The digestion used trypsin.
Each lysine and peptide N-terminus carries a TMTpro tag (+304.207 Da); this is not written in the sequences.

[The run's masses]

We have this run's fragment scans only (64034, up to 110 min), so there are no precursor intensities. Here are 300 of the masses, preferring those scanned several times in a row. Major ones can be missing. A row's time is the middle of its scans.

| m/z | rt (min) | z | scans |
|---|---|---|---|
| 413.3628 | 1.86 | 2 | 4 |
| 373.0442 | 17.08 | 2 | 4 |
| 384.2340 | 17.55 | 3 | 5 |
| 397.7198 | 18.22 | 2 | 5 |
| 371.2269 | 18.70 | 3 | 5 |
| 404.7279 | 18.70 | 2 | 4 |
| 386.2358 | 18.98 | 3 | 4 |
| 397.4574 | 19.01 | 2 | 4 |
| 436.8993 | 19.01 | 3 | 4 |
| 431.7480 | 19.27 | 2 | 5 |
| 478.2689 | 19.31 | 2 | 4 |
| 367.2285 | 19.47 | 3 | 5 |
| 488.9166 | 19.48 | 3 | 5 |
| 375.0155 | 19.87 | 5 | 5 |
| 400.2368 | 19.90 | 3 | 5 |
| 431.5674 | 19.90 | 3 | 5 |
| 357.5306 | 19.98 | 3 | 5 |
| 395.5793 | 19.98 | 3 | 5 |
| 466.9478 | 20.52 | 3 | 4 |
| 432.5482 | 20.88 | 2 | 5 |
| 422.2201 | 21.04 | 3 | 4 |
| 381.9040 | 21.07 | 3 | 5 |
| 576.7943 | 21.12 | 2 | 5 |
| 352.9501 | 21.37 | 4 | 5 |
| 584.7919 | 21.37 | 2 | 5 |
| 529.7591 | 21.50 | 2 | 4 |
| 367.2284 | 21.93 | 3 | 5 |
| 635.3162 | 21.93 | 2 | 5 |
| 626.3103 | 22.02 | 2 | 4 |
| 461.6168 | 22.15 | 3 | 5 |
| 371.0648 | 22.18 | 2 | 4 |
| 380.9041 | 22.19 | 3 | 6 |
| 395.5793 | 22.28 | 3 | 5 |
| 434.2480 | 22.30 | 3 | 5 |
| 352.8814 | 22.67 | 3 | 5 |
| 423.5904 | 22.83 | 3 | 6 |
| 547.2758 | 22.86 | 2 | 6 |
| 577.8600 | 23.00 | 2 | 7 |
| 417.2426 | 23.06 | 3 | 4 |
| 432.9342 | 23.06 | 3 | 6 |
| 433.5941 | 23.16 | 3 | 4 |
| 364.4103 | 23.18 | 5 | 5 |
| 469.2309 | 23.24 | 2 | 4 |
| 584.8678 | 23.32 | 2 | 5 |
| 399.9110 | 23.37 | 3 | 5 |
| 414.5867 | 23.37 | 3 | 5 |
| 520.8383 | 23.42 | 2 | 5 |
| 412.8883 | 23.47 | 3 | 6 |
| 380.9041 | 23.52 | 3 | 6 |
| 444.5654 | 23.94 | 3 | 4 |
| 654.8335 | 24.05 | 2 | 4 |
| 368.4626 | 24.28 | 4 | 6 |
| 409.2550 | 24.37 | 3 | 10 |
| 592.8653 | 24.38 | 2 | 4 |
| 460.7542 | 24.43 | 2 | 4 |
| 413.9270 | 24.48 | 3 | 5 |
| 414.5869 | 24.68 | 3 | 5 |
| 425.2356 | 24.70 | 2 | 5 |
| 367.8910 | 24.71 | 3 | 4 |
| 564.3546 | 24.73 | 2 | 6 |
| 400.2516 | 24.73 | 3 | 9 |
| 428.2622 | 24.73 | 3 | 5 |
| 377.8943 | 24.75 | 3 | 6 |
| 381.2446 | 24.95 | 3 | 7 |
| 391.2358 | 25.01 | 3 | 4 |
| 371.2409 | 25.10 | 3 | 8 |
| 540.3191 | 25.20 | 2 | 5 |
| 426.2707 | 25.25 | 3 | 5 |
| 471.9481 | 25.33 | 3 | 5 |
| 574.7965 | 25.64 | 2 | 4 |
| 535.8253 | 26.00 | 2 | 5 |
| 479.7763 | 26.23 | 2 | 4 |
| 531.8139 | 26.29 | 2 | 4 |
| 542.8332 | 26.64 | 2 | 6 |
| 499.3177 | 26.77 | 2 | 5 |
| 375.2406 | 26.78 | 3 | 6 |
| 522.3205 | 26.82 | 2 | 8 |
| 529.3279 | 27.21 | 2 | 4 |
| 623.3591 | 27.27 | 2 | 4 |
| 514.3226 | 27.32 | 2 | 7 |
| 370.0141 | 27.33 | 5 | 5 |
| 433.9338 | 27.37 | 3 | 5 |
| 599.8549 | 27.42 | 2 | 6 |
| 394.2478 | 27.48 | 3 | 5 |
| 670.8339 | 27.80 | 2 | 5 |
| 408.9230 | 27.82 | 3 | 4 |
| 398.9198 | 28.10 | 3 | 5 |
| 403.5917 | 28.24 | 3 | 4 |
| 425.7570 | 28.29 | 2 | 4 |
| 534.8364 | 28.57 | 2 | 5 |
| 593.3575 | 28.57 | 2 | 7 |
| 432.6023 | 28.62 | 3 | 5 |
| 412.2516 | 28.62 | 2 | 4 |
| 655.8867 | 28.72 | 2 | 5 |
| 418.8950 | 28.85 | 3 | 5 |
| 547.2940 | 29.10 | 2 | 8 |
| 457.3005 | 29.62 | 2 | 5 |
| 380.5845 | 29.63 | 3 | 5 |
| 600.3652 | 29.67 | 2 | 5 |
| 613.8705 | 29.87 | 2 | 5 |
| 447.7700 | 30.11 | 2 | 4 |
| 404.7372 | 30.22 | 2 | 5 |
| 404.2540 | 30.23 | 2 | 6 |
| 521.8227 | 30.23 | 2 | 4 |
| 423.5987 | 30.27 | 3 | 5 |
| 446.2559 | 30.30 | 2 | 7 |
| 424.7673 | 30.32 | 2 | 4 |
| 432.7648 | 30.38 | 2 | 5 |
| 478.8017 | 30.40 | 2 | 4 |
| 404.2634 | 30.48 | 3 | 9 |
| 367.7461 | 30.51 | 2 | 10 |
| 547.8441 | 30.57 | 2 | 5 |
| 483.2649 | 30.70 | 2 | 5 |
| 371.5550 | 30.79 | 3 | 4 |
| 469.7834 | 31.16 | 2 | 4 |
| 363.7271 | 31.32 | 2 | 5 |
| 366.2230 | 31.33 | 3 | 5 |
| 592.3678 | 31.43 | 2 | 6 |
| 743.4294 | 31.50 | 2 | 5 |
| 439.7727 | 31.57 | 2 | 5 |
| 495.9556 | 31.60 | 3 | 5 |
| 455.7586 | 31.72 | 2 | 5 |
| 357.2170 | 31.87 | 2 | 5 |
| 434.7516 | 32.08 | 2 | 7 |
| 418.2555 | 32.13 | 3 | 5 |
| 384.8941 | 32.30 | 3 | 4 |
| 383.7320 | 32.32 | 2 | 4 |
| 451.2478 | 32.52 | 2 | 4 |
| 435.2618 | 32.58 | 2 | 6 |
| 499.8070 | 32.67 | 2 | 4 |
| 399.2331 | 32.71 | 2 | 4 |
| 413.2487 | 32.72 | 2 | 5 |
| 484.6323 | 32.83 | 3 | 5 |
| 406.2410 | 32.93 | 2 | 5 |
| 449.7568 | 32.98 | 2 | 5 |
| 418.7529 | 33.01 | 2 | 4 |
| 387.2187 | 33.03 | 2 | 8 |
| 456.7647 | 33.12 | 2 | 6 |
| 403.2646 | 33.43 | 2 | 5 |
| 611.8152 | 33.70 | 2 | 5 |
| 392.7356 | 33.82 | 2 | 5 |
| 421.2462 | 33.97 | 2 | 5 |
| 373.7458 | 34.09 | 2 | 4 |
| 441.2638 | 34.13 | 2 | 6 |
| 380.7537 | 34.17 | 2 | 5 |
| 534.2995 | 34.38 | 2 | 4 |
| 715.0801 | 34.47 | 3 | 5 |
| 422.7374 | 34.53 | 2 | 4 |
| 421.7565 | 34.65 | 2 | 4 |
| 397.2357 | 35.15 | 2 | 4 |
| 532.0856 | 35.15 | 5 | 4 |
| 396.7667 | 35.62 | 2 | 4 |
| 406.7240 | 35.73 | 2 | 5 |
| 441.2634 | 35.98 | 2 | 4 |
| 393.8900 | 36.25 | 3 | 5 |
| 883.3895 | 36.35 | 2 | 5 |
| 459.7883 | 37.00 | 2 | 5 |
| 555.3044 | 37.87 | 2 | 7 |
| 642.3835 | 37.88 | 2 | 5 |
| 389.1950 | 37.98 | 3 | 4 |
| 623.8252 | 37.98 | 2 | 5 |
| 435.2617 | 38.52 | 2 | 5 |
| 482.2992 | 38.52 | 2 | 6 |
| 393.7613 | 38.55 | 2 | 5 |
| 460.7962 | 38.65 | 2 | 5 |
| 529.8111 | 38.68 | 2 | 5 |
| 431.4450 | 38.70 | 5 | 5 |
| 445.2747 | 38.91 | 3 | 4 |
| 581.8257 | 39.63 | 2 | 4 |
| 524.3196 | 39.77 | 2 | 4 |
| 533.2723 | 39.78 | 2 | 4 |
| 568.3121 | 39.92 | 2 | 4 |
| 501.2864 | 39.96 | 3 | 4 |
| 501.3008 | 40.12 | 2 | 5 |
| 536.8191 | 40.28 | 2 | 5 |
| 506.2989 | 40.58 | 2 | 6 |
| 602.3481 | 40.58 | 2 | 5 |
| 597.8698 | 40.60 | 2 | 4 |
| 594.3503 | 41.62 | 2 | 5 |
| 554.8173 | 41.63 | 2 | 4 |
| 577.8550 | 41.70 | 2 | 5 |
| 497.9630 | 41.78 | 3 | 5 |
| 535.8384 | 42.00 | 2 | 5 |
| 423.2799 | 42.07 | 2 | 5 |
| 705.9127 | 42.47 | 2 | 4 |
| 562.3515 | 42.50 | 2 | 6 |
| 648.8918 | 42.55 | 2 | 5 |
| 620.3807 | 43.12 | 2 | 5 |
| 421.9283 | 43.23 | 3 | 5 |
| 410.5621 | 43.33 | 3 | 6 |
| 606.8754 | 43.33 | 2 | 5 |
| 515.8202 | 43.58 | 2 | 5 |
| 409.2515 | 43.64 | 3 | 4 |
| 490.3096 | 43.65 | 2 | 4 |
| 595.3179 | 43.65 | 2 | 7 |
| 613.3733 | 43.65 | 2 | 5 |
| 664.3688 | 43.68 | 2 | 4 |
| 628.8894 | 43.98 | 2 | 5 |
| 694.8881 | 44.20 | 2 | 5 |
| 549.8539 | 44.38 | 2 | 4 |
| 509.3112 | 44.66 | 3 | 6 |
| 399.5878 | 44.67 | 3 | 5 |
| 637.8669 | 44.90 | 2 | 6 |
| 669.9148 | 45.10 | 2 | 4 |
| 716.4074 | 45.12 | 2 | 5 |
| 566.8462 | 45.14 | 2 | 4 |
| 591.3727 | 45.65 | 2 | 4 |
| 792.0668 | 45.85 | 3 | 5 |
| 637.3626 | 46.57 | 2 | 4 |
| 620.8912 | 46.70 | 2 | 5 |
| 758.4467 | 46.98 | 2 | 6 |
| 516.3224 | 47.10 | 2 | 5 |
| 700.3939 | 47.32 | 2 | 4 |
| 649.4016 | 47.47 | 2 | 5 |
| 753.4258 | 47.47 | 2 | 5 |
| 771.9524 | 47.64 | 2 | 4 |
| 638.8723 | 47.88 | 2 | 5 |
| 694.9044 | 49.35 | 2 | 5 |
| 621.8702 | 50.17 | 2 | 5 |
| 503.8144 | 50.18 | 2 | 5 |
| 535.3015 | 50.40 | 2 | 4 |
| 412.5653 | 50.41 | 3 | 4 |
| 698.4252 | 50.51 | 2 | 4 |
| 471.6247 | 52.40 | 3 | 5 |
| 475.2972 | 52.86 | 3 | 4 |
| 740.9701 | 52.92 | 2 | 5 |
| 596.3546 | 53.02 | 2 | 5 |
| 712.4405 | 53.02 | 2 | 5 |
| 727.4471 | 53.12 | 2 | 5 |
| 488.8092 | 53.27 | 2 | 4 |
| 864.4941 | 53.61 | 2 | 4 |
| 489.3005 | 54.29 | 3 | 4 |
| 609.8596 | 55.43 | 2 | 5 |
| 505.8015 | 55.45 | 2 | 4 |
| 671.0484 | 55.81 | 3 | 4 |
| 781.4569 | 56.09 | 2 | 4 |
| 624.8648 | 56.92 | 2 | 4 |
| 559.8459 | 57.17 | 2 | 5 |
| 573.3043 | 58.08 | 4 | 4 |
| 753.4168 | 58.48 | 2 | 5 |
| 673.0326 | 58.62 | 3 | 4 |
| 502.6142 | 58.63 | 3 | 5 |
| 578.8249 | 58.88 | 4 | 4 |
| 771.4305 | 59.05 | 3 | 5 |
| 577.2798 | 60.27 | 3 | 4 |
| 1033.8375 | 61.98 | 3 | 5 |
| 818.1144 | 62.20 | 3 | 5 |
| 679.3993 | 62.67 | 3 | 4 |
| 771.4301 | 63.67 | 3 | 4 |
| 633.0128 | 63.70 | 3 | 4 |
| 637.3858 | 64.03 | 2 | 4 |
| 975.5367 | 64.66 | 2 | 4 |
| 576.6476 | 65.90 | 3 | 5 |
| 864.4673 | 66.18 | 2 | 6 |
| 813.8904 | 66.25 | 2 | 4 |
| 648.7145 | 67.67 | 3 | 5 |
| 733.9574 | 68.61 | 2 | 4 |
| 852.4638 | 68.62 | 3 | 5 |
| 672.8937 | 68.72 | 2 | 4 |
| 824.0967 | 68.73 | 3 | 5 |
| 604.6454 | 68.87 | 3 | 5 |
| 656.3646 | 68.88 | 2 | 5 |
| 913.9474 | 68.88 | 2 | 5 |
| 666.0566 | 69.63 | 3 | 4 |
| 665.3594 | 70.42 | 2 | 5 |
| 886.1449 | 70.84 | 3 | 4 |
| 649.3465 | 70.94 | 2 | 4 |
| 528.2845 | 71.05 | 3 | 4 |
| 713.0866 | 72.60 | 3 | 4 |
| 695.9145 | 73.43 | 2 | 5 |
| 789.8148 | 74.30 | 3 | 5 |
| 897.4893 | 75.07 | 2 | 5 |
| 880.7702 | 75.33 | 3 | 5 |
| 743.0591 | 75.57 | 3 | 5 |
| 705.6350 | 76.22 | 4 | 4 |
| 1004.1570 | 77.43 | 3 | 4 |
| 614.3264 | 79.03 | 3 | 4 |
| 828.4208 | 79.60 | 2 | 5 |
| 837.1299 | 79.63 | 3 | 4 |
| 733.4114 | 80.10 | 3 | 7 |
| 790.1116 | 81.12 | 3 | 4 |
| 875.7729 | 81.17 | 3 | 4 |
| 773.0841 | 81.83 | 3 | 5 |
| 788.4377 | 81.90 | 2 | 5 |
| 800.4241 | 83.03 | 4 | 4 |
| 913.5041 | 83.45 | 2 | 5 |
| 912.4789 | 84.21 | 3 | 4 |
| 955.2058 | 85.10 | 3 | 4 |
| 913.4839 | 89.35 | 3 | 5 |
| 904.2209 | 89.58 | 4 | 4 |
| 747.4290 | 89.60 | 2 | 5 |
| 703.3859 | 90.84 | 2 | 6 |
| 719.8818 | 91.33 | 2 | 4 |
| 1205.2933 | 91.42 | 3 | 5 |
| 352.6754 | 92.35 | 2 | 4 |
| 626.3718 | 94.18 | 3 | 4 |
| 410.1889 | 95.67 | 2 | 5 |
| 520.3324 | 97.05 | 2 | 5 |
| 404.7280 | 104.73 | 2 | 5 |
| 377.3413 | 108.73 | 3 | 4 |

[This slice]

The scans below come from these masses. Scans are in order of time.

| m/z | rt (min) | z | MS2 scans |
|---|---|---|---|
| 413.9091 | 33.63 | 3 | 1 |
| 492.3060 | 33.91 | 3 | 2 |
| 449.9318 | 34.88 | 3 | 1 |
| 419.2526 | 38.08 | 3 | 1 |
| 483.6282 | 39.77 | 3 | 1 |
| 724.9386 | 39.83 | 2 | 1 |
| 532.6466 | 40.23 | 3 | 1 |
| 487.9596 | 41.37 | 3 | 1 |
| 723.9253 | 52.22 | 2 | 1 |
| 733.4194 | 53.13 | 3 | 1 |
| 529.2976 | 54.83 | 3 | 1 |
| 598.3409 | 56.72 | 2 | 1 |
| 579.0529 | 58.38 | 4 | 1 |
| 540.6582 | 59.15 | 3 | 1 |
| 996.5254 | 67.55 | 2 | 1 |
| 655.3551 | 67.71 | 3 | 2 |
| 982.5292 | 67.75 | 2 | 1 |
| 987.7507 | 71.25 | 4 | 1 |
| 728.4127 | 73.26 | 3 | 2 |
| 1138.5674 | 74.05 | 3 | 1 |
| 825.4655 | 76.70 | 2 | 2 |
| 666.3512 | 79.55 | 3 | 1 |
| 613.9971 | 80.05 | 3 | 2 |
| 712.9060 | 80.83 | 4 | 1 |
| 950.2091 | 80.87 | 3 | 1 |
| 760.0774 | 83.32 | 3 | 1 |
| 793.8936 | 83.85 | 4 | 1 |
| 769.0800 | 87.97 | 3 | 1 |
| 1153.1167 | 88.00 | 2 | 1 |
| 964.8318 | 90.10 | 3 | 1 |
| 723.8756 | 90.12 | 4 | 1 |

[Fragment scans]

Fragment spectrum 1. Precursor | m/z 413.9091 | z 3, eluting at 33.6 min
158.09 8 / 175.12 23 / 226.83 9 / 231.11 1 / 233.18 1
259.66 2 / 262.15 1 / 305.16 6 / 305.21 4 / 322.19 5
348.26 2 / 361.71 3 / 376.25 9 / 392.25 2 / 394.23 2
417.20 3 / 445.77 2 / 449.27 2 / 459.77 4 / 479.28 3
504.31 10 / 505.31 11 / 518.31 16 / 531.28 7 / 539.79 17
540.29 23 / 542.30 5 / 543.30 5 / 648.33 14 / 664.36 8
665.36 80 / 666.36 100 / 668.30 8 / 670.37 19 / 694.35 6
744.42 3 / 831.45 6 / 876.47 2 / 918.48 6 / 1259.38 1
Sequence: SSSRPVFR [confident]
Ions assigned:
175.12: y1
518.31: y4
158.09: y1-NH3
305.16: y2-NH3
831.45: y7-NH3
322.19: y2
305.21: tag ion
459.77: b6++
361.71: b4++
744.42: y6-NH3
479.28: b2
392.25: b1
259.66: y4++

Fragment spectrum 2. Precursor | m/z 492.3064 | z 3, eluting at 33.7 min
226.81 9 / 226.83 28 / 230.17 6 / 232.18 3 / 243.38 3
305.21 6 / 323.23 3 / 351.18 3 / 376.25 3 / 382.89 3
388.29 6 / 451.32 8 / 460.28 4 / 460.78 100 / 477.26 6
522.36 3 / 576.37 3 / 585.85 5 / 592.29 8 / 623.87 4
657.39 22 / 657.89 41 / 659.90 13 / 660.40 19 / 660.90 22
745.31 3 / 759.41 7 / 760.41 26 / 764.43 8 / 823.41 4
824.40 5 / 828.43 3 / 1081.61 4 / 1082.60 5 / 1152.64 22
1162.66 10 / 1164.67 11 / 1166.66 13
Sequence: no reliable match

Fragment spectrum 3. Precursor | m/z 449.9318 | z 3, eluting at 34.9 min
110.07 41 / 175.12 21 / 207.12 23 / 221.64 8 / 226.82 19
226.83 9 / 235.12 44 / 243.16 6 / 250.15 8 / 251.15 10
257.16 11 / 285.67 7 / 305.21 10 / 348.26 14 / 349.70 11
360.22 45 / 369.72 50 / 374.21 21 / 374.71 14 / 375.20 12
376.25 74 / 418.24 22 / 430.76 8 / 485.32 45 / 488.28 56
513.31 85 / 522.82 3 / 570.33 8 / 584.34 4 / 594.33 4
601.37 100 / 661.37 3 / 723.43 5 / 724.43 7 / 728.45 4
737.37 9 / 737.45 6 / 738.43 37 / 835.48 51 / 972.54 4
Sequence: AHPHLLAER [confident]
Ions assigned:
601.37: y5
513.31: b2
376.25: b1
488.28: y4
835.48: y7
369.72: y6++
485.32: a2
235.12: HP internal
110.07: H immonium
207.12: HP-CO internal
418.24: y7++
175.12: y1
374.21: b4++
348.26: a1
375.20: y3
257.16: b2++
305.21: tag ion
251.15: HL internal
430.76: b5++
584.34: y5-NH3
972.54: y8
522.82: b7++
661.37: PHLLAE internal

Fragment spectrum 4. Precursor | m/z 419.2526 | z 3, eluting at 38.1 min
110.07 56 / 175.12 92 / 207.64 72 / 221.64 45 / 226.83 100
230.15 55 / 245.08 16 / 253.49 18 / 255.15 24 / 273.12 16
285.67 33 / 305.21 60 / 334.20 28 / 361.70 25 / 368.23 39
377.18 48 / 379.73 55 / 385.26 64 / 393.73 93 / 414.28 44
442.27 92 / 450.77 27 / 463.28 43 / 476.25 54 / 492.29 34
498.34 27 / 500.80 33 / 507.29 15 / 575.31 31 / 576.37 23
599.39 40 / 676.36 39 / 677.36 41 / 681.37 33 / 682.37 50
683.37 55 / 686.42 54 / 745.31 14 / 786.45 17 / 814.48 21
Sequence: HQSTLPLR [confident]
Ions assigned:
175.12: y1
442.27: b1
385.26: y3
305.21: tag ion
110.07: H immonium
686.42: y6
221.64: b1++
414.28: a1
599.39: y5
368.23: y3-NH3
285.67: b2++
498.34: y4
814.48: y7

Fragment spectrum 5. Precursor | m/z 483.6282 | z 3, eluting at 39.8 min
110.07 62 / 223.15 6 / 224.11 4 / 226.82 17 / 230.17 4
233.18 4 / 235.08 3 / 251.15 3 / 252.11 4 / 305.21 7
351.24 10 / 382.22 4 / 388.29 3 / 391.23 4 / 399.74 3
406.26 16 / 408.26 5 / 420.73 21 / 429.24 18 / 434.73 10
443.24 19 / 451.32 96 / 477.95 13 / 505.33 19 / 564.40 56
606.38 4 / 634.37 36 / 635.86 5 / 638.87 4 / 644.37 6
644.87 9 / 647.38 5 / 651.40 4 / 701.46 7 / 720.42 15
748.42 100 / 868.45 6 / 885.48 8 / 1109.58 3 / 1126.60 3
Sequence: TVENHIK [confident]
Ions assigned:
748.42: b4
451.32: y1
110.07: H immonium
564.40: y2
634.37: b3
443.24: b5++
505.33: b2
406.26: b1
720.42: a4
477.95: precursor-NH3+++
351.24: y3++
434.73: b5-NH3++
885.48: b5
305.21: tag ion
701.46: y3
868.45: b5-NH3
223.15: HI-CO internal
408.26: y4++
606.38: a3
224.11: NH-CO internal
252.11: NH internal
251.15: HI internal
399.74: y4-NH3++

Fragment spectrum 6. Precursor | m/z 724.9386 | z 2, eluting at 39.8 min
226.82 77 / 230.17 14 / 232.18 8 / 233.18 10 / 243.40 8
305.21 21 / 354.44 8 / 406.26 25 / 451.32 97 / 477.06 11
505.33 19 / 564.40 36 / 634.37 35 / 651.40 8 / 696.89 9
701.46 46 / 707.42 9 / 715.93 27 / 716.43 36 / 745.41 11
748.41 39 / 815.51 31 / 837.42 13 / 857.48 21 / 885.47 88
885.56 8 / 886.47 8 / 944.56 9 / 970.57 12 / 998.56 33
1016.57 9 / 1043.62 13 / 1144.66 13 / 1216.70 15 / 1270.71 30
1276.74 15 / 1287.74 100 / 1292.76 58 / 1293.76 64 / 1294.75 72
The same neutral mass as scan 5, in a different charge state and at about the same time. Recurring here: scan 5's b1, b2, b3, b4, b5, y1, y2 and y3.
Sequence: TVENHIK [confident]
Ions assigned:
451.32: y1
885.47: b5
701.46: y3
748.41: b4
564.40: y2
716.43: precursor-NH3++
634.37: b3
998.56: b6
815.51: y4
715.93: precursor-H2O++
406.26: b1
857.48: a5
305.21: tag ion
505.33: b2
1043.62: y6

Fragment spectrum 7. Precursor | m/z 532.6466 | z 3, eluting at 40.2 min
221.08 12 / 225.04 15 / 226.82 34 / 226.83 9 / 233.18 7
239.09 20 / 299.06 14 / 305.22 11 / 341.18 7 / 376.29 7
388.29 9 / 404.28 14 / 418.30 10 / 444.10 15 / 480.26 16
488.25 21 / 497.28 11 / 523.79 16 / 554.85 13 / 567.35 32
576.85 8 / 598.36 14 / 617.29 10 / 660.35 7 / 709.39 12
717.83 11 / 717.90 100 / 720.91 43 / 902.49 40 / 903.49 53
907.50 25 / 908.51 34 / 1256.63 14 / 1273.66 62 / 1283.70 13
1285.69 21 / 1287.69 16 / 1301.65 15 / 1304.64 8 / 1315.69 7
Sequence: LKEESPER [probable]
Ions assigned:
488.25: y4
598.36: b5++
554.85: b4++
305.22: tag ion
617.29: y5
418.30: b1

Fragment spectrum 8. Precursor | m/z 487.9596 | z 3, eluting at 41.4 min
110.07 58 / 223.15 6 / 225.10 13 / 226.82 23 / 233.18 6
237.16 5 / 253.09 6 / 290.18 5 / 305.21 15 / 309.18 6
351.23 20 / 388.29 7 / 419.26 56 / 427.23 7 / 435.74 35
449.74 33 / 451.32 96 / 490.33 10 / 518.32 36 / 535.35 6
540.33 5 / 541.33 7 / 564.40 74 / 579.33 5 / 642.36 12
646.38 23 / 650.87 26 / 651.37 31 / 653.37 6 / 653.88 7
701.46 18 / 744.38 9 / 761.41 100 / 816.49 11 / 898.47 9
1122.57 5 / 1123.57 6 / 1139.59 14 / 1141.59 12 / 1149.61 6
Sequence: NVQDHLK [confident]
Ions assigned:
761.41: b4
451.32: y1
564.40: y2
110.07: H immonium
419.26: b1
518.32: b2
449.74: b5++
646.38: b3
351.23: y3++
701.46: y3
305.21: tag ion
225.10: DH-CO internal
816.49: y4
490.33: a2
744.38: b4-NH3
898.47: b5
253.09: DH internal

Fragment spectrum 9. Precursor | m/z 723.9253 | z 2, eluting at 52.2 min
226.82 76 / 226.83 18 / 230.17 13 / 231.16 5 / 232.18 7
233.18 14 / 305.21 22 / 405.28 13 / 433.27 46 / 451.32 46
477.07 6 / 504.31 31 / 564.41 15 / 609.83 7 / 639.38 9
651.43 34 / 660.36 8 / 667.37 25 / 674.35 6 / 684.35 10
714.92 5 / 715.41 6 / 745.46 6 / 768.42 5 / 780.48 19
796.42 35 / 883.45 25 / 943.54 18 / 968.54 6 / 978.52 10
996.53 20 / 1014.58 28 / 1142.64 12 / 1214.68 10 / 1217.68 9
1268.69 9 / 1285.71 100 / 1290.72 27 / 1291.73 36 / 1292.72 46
Sequence: QAYESLK [confident]
Ions assigned:
451.32: y1
433.27: b1
796.42: b4
651.43: y3
504.31: b2
1014.58: y6
883.45: b5
667.37: b3
305.21: tag ion
996.53: b6
780.48: y4
943.54: y5
564.41: y2
405.28: a1
978.52: b6-H2O
639.38: a3
968.54: a6
715.41: precursor-NH3++
714.92: precursor-H2O++
768.42: a4

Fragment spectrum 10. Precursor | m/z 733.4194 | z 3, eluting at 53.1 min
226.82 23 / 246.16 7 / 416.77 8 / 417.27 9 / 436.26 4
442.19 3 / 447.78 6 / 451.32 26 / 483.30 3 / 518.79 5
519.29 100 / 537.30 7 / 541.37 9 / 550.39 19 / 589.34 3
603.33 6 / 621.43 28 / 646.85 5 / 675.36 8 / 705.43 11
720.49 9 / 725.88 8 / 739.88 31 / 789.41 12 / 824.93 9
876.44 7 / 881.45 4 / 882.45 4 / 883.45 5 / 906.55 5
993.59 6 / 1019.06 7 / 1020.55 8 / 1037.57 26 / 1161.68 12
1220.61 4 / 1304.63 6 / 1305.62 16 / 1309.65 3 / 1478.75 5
Sequence: RYQAVDPASGEVAVK [confident]
Ions assigned:
519.29: b6++
739.88: b11++
621.43: y3
1037.57: b6
451.32: y1
550.39: y2
1161.68: y9
789.41: b12++
824.93: b13++
720.49: y4
675.36: b10++
1020.55: b6-NH3
603.33: b8++
993.59: y7
646.85: b9++
906.55: y6
1478.75: b11
442.19: PASGE internal

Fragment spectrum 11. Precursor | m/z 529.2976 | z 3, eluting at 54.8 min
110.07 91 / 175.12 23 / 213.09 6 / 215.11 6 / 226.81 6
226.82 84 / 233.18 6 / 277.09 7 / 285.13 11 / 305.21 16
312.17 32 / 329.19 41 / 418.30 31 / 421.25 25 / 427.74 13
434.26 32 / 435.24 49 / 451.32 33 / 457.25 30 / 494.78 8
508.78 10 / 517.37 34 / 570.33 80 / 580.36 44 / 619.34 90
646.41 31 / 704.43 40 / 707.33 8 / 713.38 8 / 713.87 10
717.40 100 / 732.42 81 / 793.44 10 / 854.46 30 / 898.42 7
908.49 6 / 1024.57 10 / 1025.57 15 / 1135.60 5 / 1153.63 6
Sequence: EQGLHFIQPGR [confident]
Ions assigned:
717.40: y6
110.07: H immonium
619.34: b3
732.42: b4
570.33: y5
435.24: b5++
329.19: y3
704.43: a4
434.26: b1
312.17: y3-NH3
457.25: y4
854.46: y7
175.12: y1
305.21: tag ion
427.74: y7++
285.13: HF internal
1024.57: y9
508.78: b6++
793.44: precursor++
215.11: y2-NH3
1135.60: y10-NH3

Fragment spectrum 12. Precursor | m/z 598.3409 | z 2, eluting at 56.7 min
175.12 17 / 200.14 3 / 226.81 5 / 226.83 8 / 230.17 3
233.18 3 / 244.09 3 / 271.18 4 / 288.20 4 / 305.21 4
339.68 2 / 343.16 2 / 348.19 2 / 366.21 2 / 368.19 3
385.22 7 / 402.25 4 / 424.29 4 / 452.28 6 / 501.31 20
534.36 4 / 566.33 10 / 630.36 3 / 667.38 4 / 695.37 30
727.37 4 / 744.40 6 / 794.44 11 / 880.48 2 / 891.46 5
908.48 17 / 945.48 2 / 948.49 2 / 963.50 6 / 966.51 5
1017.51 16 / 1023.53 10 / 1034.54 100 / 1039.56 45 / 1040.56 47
Sequence: FNEVNIR [confident]
Ions assigned:
695.37: b3
501.31: y4
908.48: b5
175.12: y1
794.44: b4
566.33: b2
385.22: y3-NH3
452.28: b1
744.40: y6
891.46: b5-NH3
305.21: tag ion
271.18: y2-NH3
424.29: a1
288.20: y2
402.25: y3
727.37: y6-NH3
667.38: a3
630.36: y5
880.48: a5
343.16: NEV internal

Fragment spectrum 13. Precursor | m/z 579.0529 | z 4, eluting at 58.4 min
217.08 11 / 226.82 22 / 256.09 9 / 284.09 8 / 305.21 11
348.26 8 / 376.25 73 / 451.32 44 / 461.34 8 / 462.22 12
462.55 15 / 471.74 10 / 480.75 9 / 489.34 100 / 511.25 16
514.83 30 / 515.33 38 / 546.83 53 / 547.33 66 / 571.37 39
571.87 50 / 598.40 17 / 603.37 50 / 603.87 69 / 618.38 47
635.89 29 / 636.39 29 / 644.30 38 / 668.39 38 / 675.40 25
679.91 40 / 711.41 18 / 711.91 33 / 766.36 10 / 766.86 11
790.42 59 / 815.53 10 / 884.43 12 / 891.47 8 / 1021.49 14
Sequence: GEETYHHEPFPSFK [confident]
Ions assigned:
451.32: y1
644.30: b8++
668.39: y3-NH3
511.25: b6++
462.55: b9+++ isotope
1021.49: b6
884.43: b5
462.22: b9+++
766.86: b10++ isotope
305.21: tag ion
766.36: b10++
Probably mixed in: ALEGDTSEIGRPAIM(ox)K (4+, m/z 578.82): b2 489.34, b3 618.38, b4 675.40, b5 790.42, b6 891.47

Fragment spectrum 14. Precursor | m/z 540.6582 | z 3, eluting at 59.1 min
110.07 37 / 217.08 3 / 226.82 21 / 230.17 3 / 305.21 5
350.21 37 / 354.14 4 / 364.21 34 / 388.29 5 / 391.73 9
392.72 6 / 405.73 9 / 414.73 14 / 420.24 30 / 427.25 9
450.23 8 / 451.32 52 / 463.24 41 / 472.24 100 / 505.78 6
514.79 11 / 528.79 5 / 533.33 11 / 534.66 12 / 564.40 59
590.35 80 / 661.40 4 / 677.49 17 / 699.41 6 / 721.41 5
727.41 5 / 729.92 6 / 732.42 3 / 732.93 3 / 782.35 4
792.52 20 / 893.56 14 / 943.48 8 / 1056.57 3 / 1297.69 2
Sequence: DLGHTDILK [confident]
Ions assigned:
472.24: b6++
590.35: b3
564.40: y2
451.32: y1
463.24: b6-H2O++
110.07: H immonium
364.21: b4++
420.24: b1
792.52: y4
677.49: y3
893.56: y5
414.73: b5++
534.66: precursor-H2O+++
533.33: b2
405.73: b5-H2O++
943.48: b6
699.41: a4
528.79: b7++
305.21: tag ion
727.41: b4
354.14: HTD internal
1056.57: b7
217.08: TD internal

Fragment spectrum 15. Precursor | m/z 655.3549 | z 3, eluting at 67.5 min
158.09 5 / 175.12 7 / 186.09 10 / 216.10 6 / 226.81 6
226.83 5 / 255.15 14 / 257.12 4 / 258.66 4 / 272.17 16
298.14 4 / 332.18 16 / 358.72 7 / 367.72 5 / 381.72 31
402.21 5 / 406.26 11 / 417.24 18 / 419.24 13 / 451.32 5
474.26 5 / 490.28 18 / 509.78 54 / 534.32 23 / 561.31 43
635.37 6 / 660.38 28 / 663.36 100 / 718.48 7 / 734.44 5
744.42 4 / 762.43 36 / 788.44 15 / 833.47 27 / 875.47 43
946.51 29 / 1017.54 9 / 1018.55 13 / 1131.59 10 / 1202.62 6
Sequence: TQEVANAASQVAAFPR [confident]
Ions assigned:
663.36: b3
561.31: y5
875.47: y8
762.43: b4
946.51: y9
660.38: y6
833.47: b5
534.32: b2
490.28: y4
272.17: y2
788.44: y7
255.15: y2-NH3
1018.55: b7
419.24: y3
406.26: b1
1131.59: y11
186.09: AN internal
1017.54: y10
175.12: y1
635.37: a3
1202.62: y12
216.10: SQ internal
158.09: y1-NH3
402.21: y3-NH3
734.44: a4
257.12: ANA internal
744.42: b4-H2O

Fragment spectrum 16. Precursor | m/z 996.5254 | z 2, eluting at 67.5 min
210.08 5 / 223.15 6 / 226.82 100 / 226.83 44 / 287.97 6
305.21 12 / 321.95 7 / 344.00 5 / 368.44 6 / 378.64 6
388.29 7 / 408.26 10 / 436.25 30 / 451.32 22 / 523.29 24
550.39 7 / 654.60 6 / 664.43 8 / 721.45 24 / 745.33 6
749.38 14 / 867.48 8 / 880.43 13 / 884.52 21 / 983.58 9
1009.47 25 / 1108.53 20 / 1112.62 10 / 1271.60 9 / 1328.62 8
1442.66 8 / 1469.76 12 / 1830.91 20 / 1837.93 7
Sequence: MSPEMEVYGNVK [confident]
Ions assigned:
436.25: b1
1009.47: b6
523.29: b2
721.45: y4
451.32: y1
884.52: y5
1108.53: b7
749.38: b4
880.43: b5
305.21: tag ion
1469.76: y10
1112.62: y7
408.26: a1
983.58: y6
1271.60: b8
1442.66: b10
664.43: y3
1328.62: b9
867.48: y5-NH3
550.39: y2

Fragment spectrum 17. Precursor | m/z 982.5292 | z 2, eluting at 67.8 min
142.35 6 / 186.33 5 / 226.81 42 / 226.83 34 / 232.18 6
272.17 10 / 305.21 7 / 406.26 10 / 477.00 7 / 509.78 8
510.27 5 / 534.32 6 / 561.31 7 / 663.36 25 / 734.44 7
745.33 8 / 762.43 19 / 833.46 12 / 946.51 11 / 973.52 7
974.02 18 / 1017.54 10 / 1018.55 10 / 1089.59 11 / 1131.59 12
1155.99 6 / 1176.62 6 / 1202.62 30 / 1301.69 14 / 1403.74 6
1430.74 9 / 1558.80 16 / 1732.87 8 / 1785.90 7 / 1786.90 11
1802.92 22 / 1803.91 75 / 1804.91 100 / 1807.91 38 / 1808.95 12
Same neutral mass as scan 15, in a different charge state and at about the same time. Recurring here: scan 15's b5, b7, y2, y5, y9, y10, y11 and y12.
Sequence: TQEVANAASQVAAFPR [confident]
Ions assigned:
1202.62: y12
663.36: b3
762.43: b4
974.02: precursor-NH3++
1558.80: y15
1301.69: y13
1131.59: y11
833.46: b5
1089.59: b8
946.51: y9
406.26: b1
1018.55: b7
272.17: y2
1017.54: y10
1430.74: y14
973.52: precursor-H2O++
561.31: y5
305.21: tag ion
734.44: a4
1403.74: b11
534.32: b2
1176.62: b9

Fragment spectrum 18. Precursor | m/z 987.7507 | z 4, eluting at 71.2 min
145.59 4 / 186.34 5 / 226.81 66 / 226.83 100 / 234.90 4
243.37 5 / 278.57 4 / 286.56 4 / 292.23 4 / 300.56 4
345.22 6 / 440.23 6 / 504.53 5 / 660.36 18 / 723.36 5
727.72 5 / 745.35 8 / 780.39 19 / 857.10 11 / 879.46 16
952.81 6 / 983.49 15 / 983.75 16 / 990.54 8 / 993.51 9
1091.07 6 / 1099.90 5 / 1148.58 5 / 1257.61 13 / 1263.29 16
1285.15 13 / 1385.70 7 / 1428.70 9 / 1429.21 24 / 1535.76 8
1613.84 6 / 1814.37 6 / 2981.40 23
Sequence: TMDAGVNVSSLSWDSDKRDQTETATLGEAVR [probable]
Ions assigned:
1429.21: y23++ isotope
780.39: b5
660.36: y15+++
983.75: precursor-NH3++++ isotope
879.46: b6
983.49: precursor-NH3++++
1285.15: y20++
857.10: y20+++
1428.70: y23++
993.51: b7
1091.07: y17++
952.81: y23+++
345.22: y3
1148.58: y18++
723.36: b4
727.72: y17+++

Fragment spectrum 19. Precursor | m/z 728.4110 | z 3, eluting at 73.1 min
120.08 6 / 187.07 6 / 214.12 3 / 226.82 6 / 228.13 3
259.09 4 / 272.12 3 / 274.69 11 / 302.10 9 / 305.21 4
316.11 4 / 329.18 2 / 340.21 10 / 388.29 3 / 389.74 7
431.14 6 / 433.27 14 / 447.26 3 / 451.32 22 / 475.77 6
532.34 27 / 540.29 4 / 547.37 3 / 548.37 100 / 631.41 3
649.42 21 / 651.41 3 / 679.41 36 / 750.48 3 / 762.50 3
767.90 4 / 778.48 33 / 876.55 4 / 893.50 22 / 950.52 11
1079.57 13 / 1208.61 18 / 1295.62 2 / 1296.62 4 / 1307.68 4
Sequence: QVFVDGEEVNLTPK [confident]
Ions assigned:
548.37: y2
679.41: b3
778.48: b4
532.34: b2
451.32: y1
893.50: b5
649.42: y3
1208.61: b8
433.27: b1
1079.57: b7
274.69: y2++
950.52: b6
302.10: DGE internal
187.07: GE internal
431.14: DGEE internal
120.08: F immonium
305.21: tag ion
316.11: GEE internal
1307.68: b9
259.09: EE internal
876.55: y5
762.50: y4
631.41: y3-H2O
228.13: NL internal
214.12: VN internal
651.41: a3
750.48: a4
272.12: VDG internal
329.18: NLT internal

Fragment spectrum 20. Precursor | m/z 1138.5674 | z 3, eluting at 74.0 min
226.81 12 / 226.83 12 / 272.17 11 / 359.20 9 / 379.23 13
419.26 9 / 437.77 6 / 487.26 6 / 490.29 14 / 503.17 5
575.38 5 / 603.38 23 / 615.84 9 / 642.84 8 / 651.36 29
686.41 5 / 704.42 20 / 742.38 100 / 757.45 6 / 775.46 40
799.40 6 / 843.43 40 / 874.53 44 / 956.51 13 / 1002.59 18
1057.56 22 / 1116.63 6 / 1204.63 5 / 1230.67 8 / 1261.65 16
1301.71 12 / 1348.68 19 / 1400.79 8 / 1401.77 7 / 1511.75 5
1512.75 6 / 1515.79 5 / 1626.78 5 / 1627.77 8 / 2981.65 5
Sequence: NALTAVQNNAVDSGQDYSGFTLTPSAQSPR [confident]
Ions assigned:
742.38: y7
874.53: b6
775.46: b5
843.43: y8
603.38: b3
1057.56: y10
704.42: b4
1348.68: y13
1002.59: b7
1261.65: y12
490.29: b2
956.51: y9
1301.71: b10
272.17: y2
359.20: y3
419.26: b1
1400.79: b11
1627.77: y15 isotope
1230.67: b9
1116.63: b8
757.45: b5-H2O
487.26: y4
1512.75: y14 isotope
1204.63: y11
1626.78: y15
575.38: a3
1515.79: b12
686.41: b4-H2O
1511.75: y14

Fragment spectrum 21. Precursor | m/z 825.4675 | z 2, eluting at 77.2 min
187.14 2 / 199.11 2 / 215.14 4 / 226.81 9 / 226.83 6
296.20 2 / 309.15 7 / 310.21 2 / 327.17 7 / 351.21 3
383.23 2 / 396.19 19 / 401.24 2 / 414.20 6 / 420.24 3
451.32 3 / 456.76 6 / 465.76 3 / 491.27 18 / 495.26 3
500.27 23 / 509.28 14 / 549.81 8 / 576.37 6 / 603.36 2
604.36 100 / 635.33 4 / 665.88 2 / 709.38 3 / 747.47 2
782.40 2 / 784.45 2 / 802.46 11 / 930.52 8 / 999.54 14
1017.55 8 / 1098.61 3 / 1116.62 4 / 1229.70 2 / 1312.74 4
Sequence: DAIPTQSVLTITS [confident]
Ions assigned:
604.36: b3
491.27: b2
999.54: b7-H2O
802.46: b5
1017.55: b7
930.52: b6
327.17: PTQ internal
309.15: PTQ-H2O internal
576.37: a3
414.20: PTQS internal
215.14: LT internal
1116.62: b8
1312.74: b10-H2O
420.24: b1
1098.61: b8-H2O
784.45: b5-H2O
383.23: AIPT internal
187.14: LT-CO internal
1229.70: b9
199.11: PT internal

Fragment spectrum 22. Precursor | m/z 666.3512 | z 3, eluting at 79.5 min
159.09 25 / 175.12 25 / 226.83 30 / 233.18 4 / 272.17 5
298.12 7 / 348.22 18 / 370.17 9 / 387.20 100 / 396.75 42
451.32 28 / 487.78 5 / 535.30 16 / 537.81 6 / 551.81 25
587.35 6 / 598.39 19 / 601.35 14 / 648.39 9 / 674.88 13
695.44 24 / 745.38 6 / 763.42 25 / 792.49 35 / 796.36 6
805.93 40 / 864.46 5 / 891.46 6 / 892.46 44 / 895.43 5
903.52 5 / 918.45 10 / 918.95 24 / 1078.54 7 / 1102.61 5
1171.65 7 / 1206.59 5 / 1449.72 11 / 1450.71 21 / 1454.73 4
Sequence: DREGIVQVFFDPDR [probable]
Ions assigned:
387.20: y3
805.93: b11++
175.12: y1
551.81: b7++
601.35: b8++
674.88: b9++
370.17: y3-NH3
796.36: y6
745.38: b4-NH3
487.78: b6++
895.43: y7
1102.61: b7
Probably mixed in: TEIDEWQPPFK (3+, m/z 666.70): y1 451.32, b2 535.30, y2 598.39, b3 648.39, y3 695.44, b4 763.42, y4 792.49, b5 892.46, b6 1078.54, b7 1206.59

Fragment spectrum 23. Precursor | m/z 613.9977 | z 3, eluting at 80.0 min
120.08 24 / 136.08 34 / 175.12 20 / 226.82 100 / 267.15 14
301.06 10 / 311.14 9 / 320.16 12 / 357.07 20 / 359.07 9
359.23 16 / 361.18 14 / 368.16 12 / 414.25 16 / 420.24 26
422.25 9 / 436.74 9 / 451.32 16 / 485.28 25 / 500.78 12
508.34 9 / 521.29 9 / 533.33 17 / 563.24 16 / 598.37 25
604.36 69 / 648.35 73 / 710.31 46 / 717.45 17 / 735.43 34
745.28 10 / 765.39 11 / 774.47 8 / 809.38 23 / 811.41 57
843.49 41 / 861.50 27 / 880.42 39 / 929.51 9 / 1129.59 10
Sequence: ELGIGSVAVFSDADR [confident]
Ions assigned:
604.36: b3
710.31: y6
843.49: b6-H2O
880.42: y8
861.50: b6
120.08: F immonium
809.38: y7
175.12: y1
717.45: b4
563.24: y5
361.18: y3
774.47: b5

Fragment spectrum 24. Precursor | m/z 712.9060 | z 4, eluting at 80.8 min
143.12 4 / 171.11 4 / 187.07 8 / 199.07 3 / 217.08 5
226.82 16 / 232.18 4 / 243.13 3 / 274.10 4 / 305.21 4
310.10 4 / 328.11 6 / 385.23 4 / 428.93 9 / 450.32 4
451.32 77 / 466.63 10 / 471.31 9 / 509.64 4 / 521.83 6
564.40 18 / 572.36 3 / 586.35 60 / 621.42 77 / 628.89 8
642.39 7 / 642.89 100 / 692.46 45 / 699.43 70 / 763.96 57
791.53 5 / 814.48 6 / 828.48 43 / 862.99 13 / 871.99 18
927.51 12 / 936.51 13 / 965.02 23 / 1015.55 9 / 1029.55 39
Sequence: GFKTEIIEESEGEVAGIK [confident]
Ions assigned:
642.89: b6++
621.42: y3
451.32: y1
699.43: b7++
586.35: b5++
763.96: b8++
692.46: y4
828.48: b9++
1029.55: b13++
965.02: b12++
871.99: b10++
564.40: y2
936.51: b11++
862.99: b10-H2O++
927.51: b11-H2O++
471.31: b3++
187.07: EG internal
521.83: b4++
791.53: y5
217.08: ES internal
274.10: SEG internal
171.11: VA internal
143.12: VA-CO internal
305.21: tag ion
243.13: EI internal
199.07: ES-H2O internal

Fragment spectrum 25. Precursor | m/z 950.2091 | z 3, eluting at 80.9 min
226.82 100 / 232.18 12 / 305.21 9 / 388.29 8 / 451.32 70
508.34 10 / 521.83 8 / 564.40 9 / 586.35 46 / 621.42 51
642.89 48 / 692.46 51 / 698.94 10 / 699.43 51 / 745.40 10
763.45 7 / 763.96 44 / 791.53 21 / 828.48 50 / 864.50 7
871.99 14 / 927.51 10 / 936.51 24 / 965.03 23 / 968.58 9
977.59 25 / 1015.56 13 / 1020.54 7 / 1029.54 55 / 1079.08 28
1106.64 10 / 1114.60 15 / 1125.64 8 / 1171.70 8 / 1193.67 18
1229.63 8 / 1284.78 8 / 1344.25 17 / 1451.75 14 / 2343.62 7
The same neutral mass as scan 24, at another charge and at about the same time. Shared peaks include scan 24's b11++, b12++, b13++, y1, y2, y3, y4 and y5.
Sequence: GFKTEIIEESEGEVAGIK [confident]
Ions assigned:
451.32: y1
1029.54: b13++
692.46: y4
699.43: b7++
621.42: y3
828.48: b9++
642.89: b6++
586.35: b5++
763.96: b8++
1079.08: b14++
977.59: y7
936.51: b11++
965.03: b12++
791.53: y5
1193.67: y9
1114.60: b15++
871.99: b10++
1451.75: y11
1106.64: y8
927.51: b11-H2O++
305.21: tag ion
564.40: y2
1284.78: b6
521.83: b4++
1171.70: b5
1020.54: b13-H2O++

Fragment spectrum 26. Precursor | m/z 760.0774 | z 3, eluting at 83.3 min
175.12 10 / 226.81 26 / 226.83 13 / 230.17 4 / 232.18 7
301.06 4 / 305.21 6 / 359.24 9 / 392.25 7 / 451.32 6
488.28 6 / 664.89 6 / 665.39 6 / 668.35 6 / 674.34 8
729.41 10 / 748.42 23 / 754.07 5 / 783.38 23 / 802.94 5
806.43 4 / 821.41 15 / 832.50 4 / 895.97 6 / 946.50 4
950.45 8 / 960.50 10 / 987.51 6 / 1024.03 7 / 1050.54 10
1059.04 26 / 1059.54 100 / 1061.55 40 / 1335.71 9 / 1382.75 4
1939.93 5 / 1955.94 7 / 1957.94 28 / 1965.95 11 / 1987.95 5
Sequence: SFEDIKEFGEEIAR [confident]
Ions assigned:
783.38: b4
748.42: y10++
821.41: y7
960.50: b11++
729.41: b7++
175.12: y1
359.24: y3
674.34: y6
950.45: y8
392.25: b1
665.39: b6++ isotope
305.21: tag ion
668.35: b3
488.28: y4
664.89: b6++
895.97: b10++
802.94: b8++
754.07: precursor-H2O+++
1382.75: y9

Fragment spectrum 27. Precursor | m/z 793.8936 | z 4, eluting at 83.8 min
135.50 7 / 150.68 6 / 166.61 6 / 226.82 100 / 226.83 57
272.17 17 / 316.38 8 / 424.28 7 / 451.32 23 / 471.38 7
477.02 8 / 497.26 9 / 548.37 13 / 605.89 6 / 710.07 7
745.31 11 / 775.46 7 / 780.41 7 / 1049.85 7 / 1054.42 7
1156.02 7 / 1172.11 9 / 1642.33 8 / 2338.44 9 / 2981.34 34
Sequence: unknown

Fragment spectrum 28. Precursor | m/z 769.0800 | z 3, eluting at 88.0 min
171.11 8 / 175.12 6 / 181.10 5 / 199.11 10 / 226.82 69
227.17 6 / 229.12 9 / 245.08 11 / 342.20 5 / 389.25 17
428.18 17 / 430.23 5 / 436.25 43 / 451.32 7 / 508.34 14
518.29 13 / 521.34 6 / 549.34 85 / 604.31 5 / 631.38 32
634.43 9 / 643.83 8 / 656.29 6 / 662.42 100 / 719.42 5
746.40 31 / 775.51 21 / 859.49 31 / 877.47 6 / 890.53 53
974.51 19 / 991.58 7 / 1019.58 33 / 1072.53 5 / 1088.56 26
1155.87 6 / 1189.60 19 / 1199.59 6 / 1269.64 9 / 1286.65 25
Sequence: MLLLDEPTNDLDIETLR [confident]
Ions assigned:
662.42: b3
549.34: b2
890.53: b5
436.25: b1
1019.58: b6
631.38: y5
859.49: y7
746.40: y6
1088.56: y9
1286.65: y11
775.51: b4
974.51: y8
1189.60: y10
428.18: PTND internal
389.25: y3
518.29: y4
245.08: DE internal
199.11: PT internal
229.12: LD internal
634.43: a3
171.11: PT-CO internal
643.83: y11++
991.58: a6
521.34: a2
175.12: y1
656.29: PTNDLD internal
227.17: LL internal
181.10: PT-H2O internal
342.20: LLD internal

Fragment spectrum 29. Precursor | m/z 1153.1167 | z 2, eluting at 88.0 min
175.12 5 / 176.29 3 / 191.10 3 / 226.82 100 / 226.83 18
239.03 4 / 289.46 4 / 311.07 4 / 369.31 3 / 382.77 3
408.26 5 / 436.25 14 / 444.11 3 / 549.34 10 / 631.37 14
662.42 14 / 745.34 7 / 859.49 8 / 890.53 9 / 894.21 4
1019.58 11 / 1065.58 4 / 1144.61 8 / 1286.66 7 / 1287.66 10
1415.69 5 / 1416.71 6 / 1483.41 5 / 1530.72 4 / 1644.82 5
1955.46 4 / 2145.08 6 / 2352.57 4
Same neutral mass as scan 28, at another charge and at about the same time. The peaks in common include scan 28's b2, b3, b5, b6, y1, y5, y7 and y11.
Sequence: MLLLDEPTNDLDIETLR [confident]
Ions assigned:
631.37: y5
436.25: b1
662.42: b3
1019.58: b6
549.34: b2
1287.66: y11 isotope
890.53: b5
859.49: y7
1144.61: precursor-NH3++
1286.66: y11
1415.69: y12
408.26: a1
175.12: y1
1530.72: y13

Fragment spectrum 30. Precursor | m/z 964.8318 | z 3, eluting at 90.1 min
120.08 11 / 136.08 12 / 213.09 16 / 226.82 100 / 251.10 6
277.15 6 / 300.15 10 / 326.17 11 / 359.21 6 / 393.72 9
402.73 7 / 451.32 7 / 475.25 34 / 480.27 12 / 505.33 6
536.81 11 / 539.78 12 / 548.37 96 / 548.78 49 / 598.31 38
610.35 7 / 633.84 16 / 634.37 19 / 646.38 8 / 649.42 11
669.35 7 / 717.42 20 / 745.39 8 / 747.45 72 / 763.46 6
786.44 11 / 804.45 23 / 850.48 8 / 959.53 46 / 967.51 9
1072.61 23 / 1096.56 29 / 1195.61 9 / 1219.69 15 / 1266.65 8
Sequence: TVELPDLFIGEMDYDSNTPK [confident]
Ions assigned:
548.37: y2
747.45: b4
959.53: b6
1072.61: b7
634.37: b3
213.09: PD internal
1219.69: b8
136.08: Y immonium
326.17: LPD internal
649.42: y3
120.08: F immonium
300.15: IGE internal
451.32: y1
505.33: b2
763.46: y4

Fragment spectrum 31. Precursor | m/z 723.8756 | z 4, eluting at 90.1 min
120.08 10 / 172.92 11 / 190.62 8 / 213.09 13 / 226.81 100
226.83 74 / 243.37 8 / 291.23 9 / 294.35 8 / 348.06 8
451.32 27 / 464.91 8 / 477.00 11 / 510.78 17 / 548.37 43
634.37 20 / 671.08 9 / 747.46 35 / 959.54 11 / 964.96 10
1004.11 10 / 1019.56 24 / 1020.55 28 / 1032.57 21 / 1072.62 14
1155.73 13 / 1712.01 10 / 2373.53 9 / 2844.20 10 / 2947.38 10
The same neutral mass as scan 30, at another charge and at about the same time. Recurring here: that scan's b3, b4, b6, b7, y1 and y2.
Sequence: TVELPDLFIGEMDYDSNTPK [probable]
Ions assigned:
548.37: y2
747.46: b4
451.32: y1
634.37: b3
1072.62: b7
959.54: b6
120.08: F immonium

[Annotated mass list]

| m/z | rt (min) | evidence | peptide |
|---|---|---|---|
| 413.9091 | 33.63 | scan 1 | SSSRPVFR |
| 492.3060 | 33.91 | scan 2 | unlabelled |
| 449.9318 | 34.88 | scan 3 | AHPHLLAER |
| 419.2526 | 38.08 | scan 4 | HQSTLPLR |
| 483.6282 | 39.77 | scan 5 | TVENHIK |
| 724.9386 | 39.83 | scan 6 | TVENHIK |
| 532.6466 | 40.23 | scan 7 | LKEESPER |
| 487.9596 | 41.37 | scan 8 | NVQDHLK |
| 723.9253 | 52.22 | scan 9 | QAYESLK |
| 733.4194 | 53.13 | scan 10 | RYQAVDPASGEVAVK |
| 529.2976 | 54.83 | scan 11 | EQGLHFIQPGR |
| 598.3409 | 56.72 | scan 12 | FNEVNIR |
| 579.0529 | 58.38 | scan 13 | GEETYHHEPFPSFK |
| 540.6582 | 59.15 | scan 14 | DLGHTDILK |
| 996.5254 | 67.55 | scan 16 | MSPEMEVYGNVK |
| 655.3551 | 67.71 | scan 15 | TQEVANAASQVAAFPR |
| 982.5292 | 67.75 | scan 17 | TQEVANAASQVAAFPR |
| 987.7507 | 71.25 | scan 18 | TMDAGVNVSSLSWDSDKRDQTETATLGEAVR |
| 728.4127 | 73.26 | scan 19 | QVFVDGEEVNLTPK |
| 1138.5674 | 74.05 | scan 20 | NALTAVQNNAVDSGQDYSGFTLTPSAQSPR |
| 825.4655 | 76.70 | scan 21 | DAIPTQSVLTITS |
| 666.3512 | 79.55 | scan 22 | DREGIVQVFFDPDR |
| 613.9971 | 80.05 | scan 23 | ELGIGSVAVFSDADR |
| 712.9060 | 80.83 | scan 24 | GFKTEIIEESEGEVAGIK |
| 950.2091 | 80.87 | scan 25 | GFKTEIIEESEGEVAGIK |
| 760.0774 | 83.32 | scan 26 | SFEDIKEFGEEIAR |
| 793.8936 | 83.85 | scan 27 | unlabelled |
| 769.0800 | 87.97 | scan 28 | MLLLDEPTNDLDIETLR |
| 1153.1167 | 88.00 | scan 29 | MLLLDEPTNDLDIETLR |
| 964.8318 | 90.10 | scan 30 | TVELPDLFIGEMDYDSNTPK |
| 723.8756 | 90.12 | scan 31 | TVELPDLFIGEMDYDSNTPK |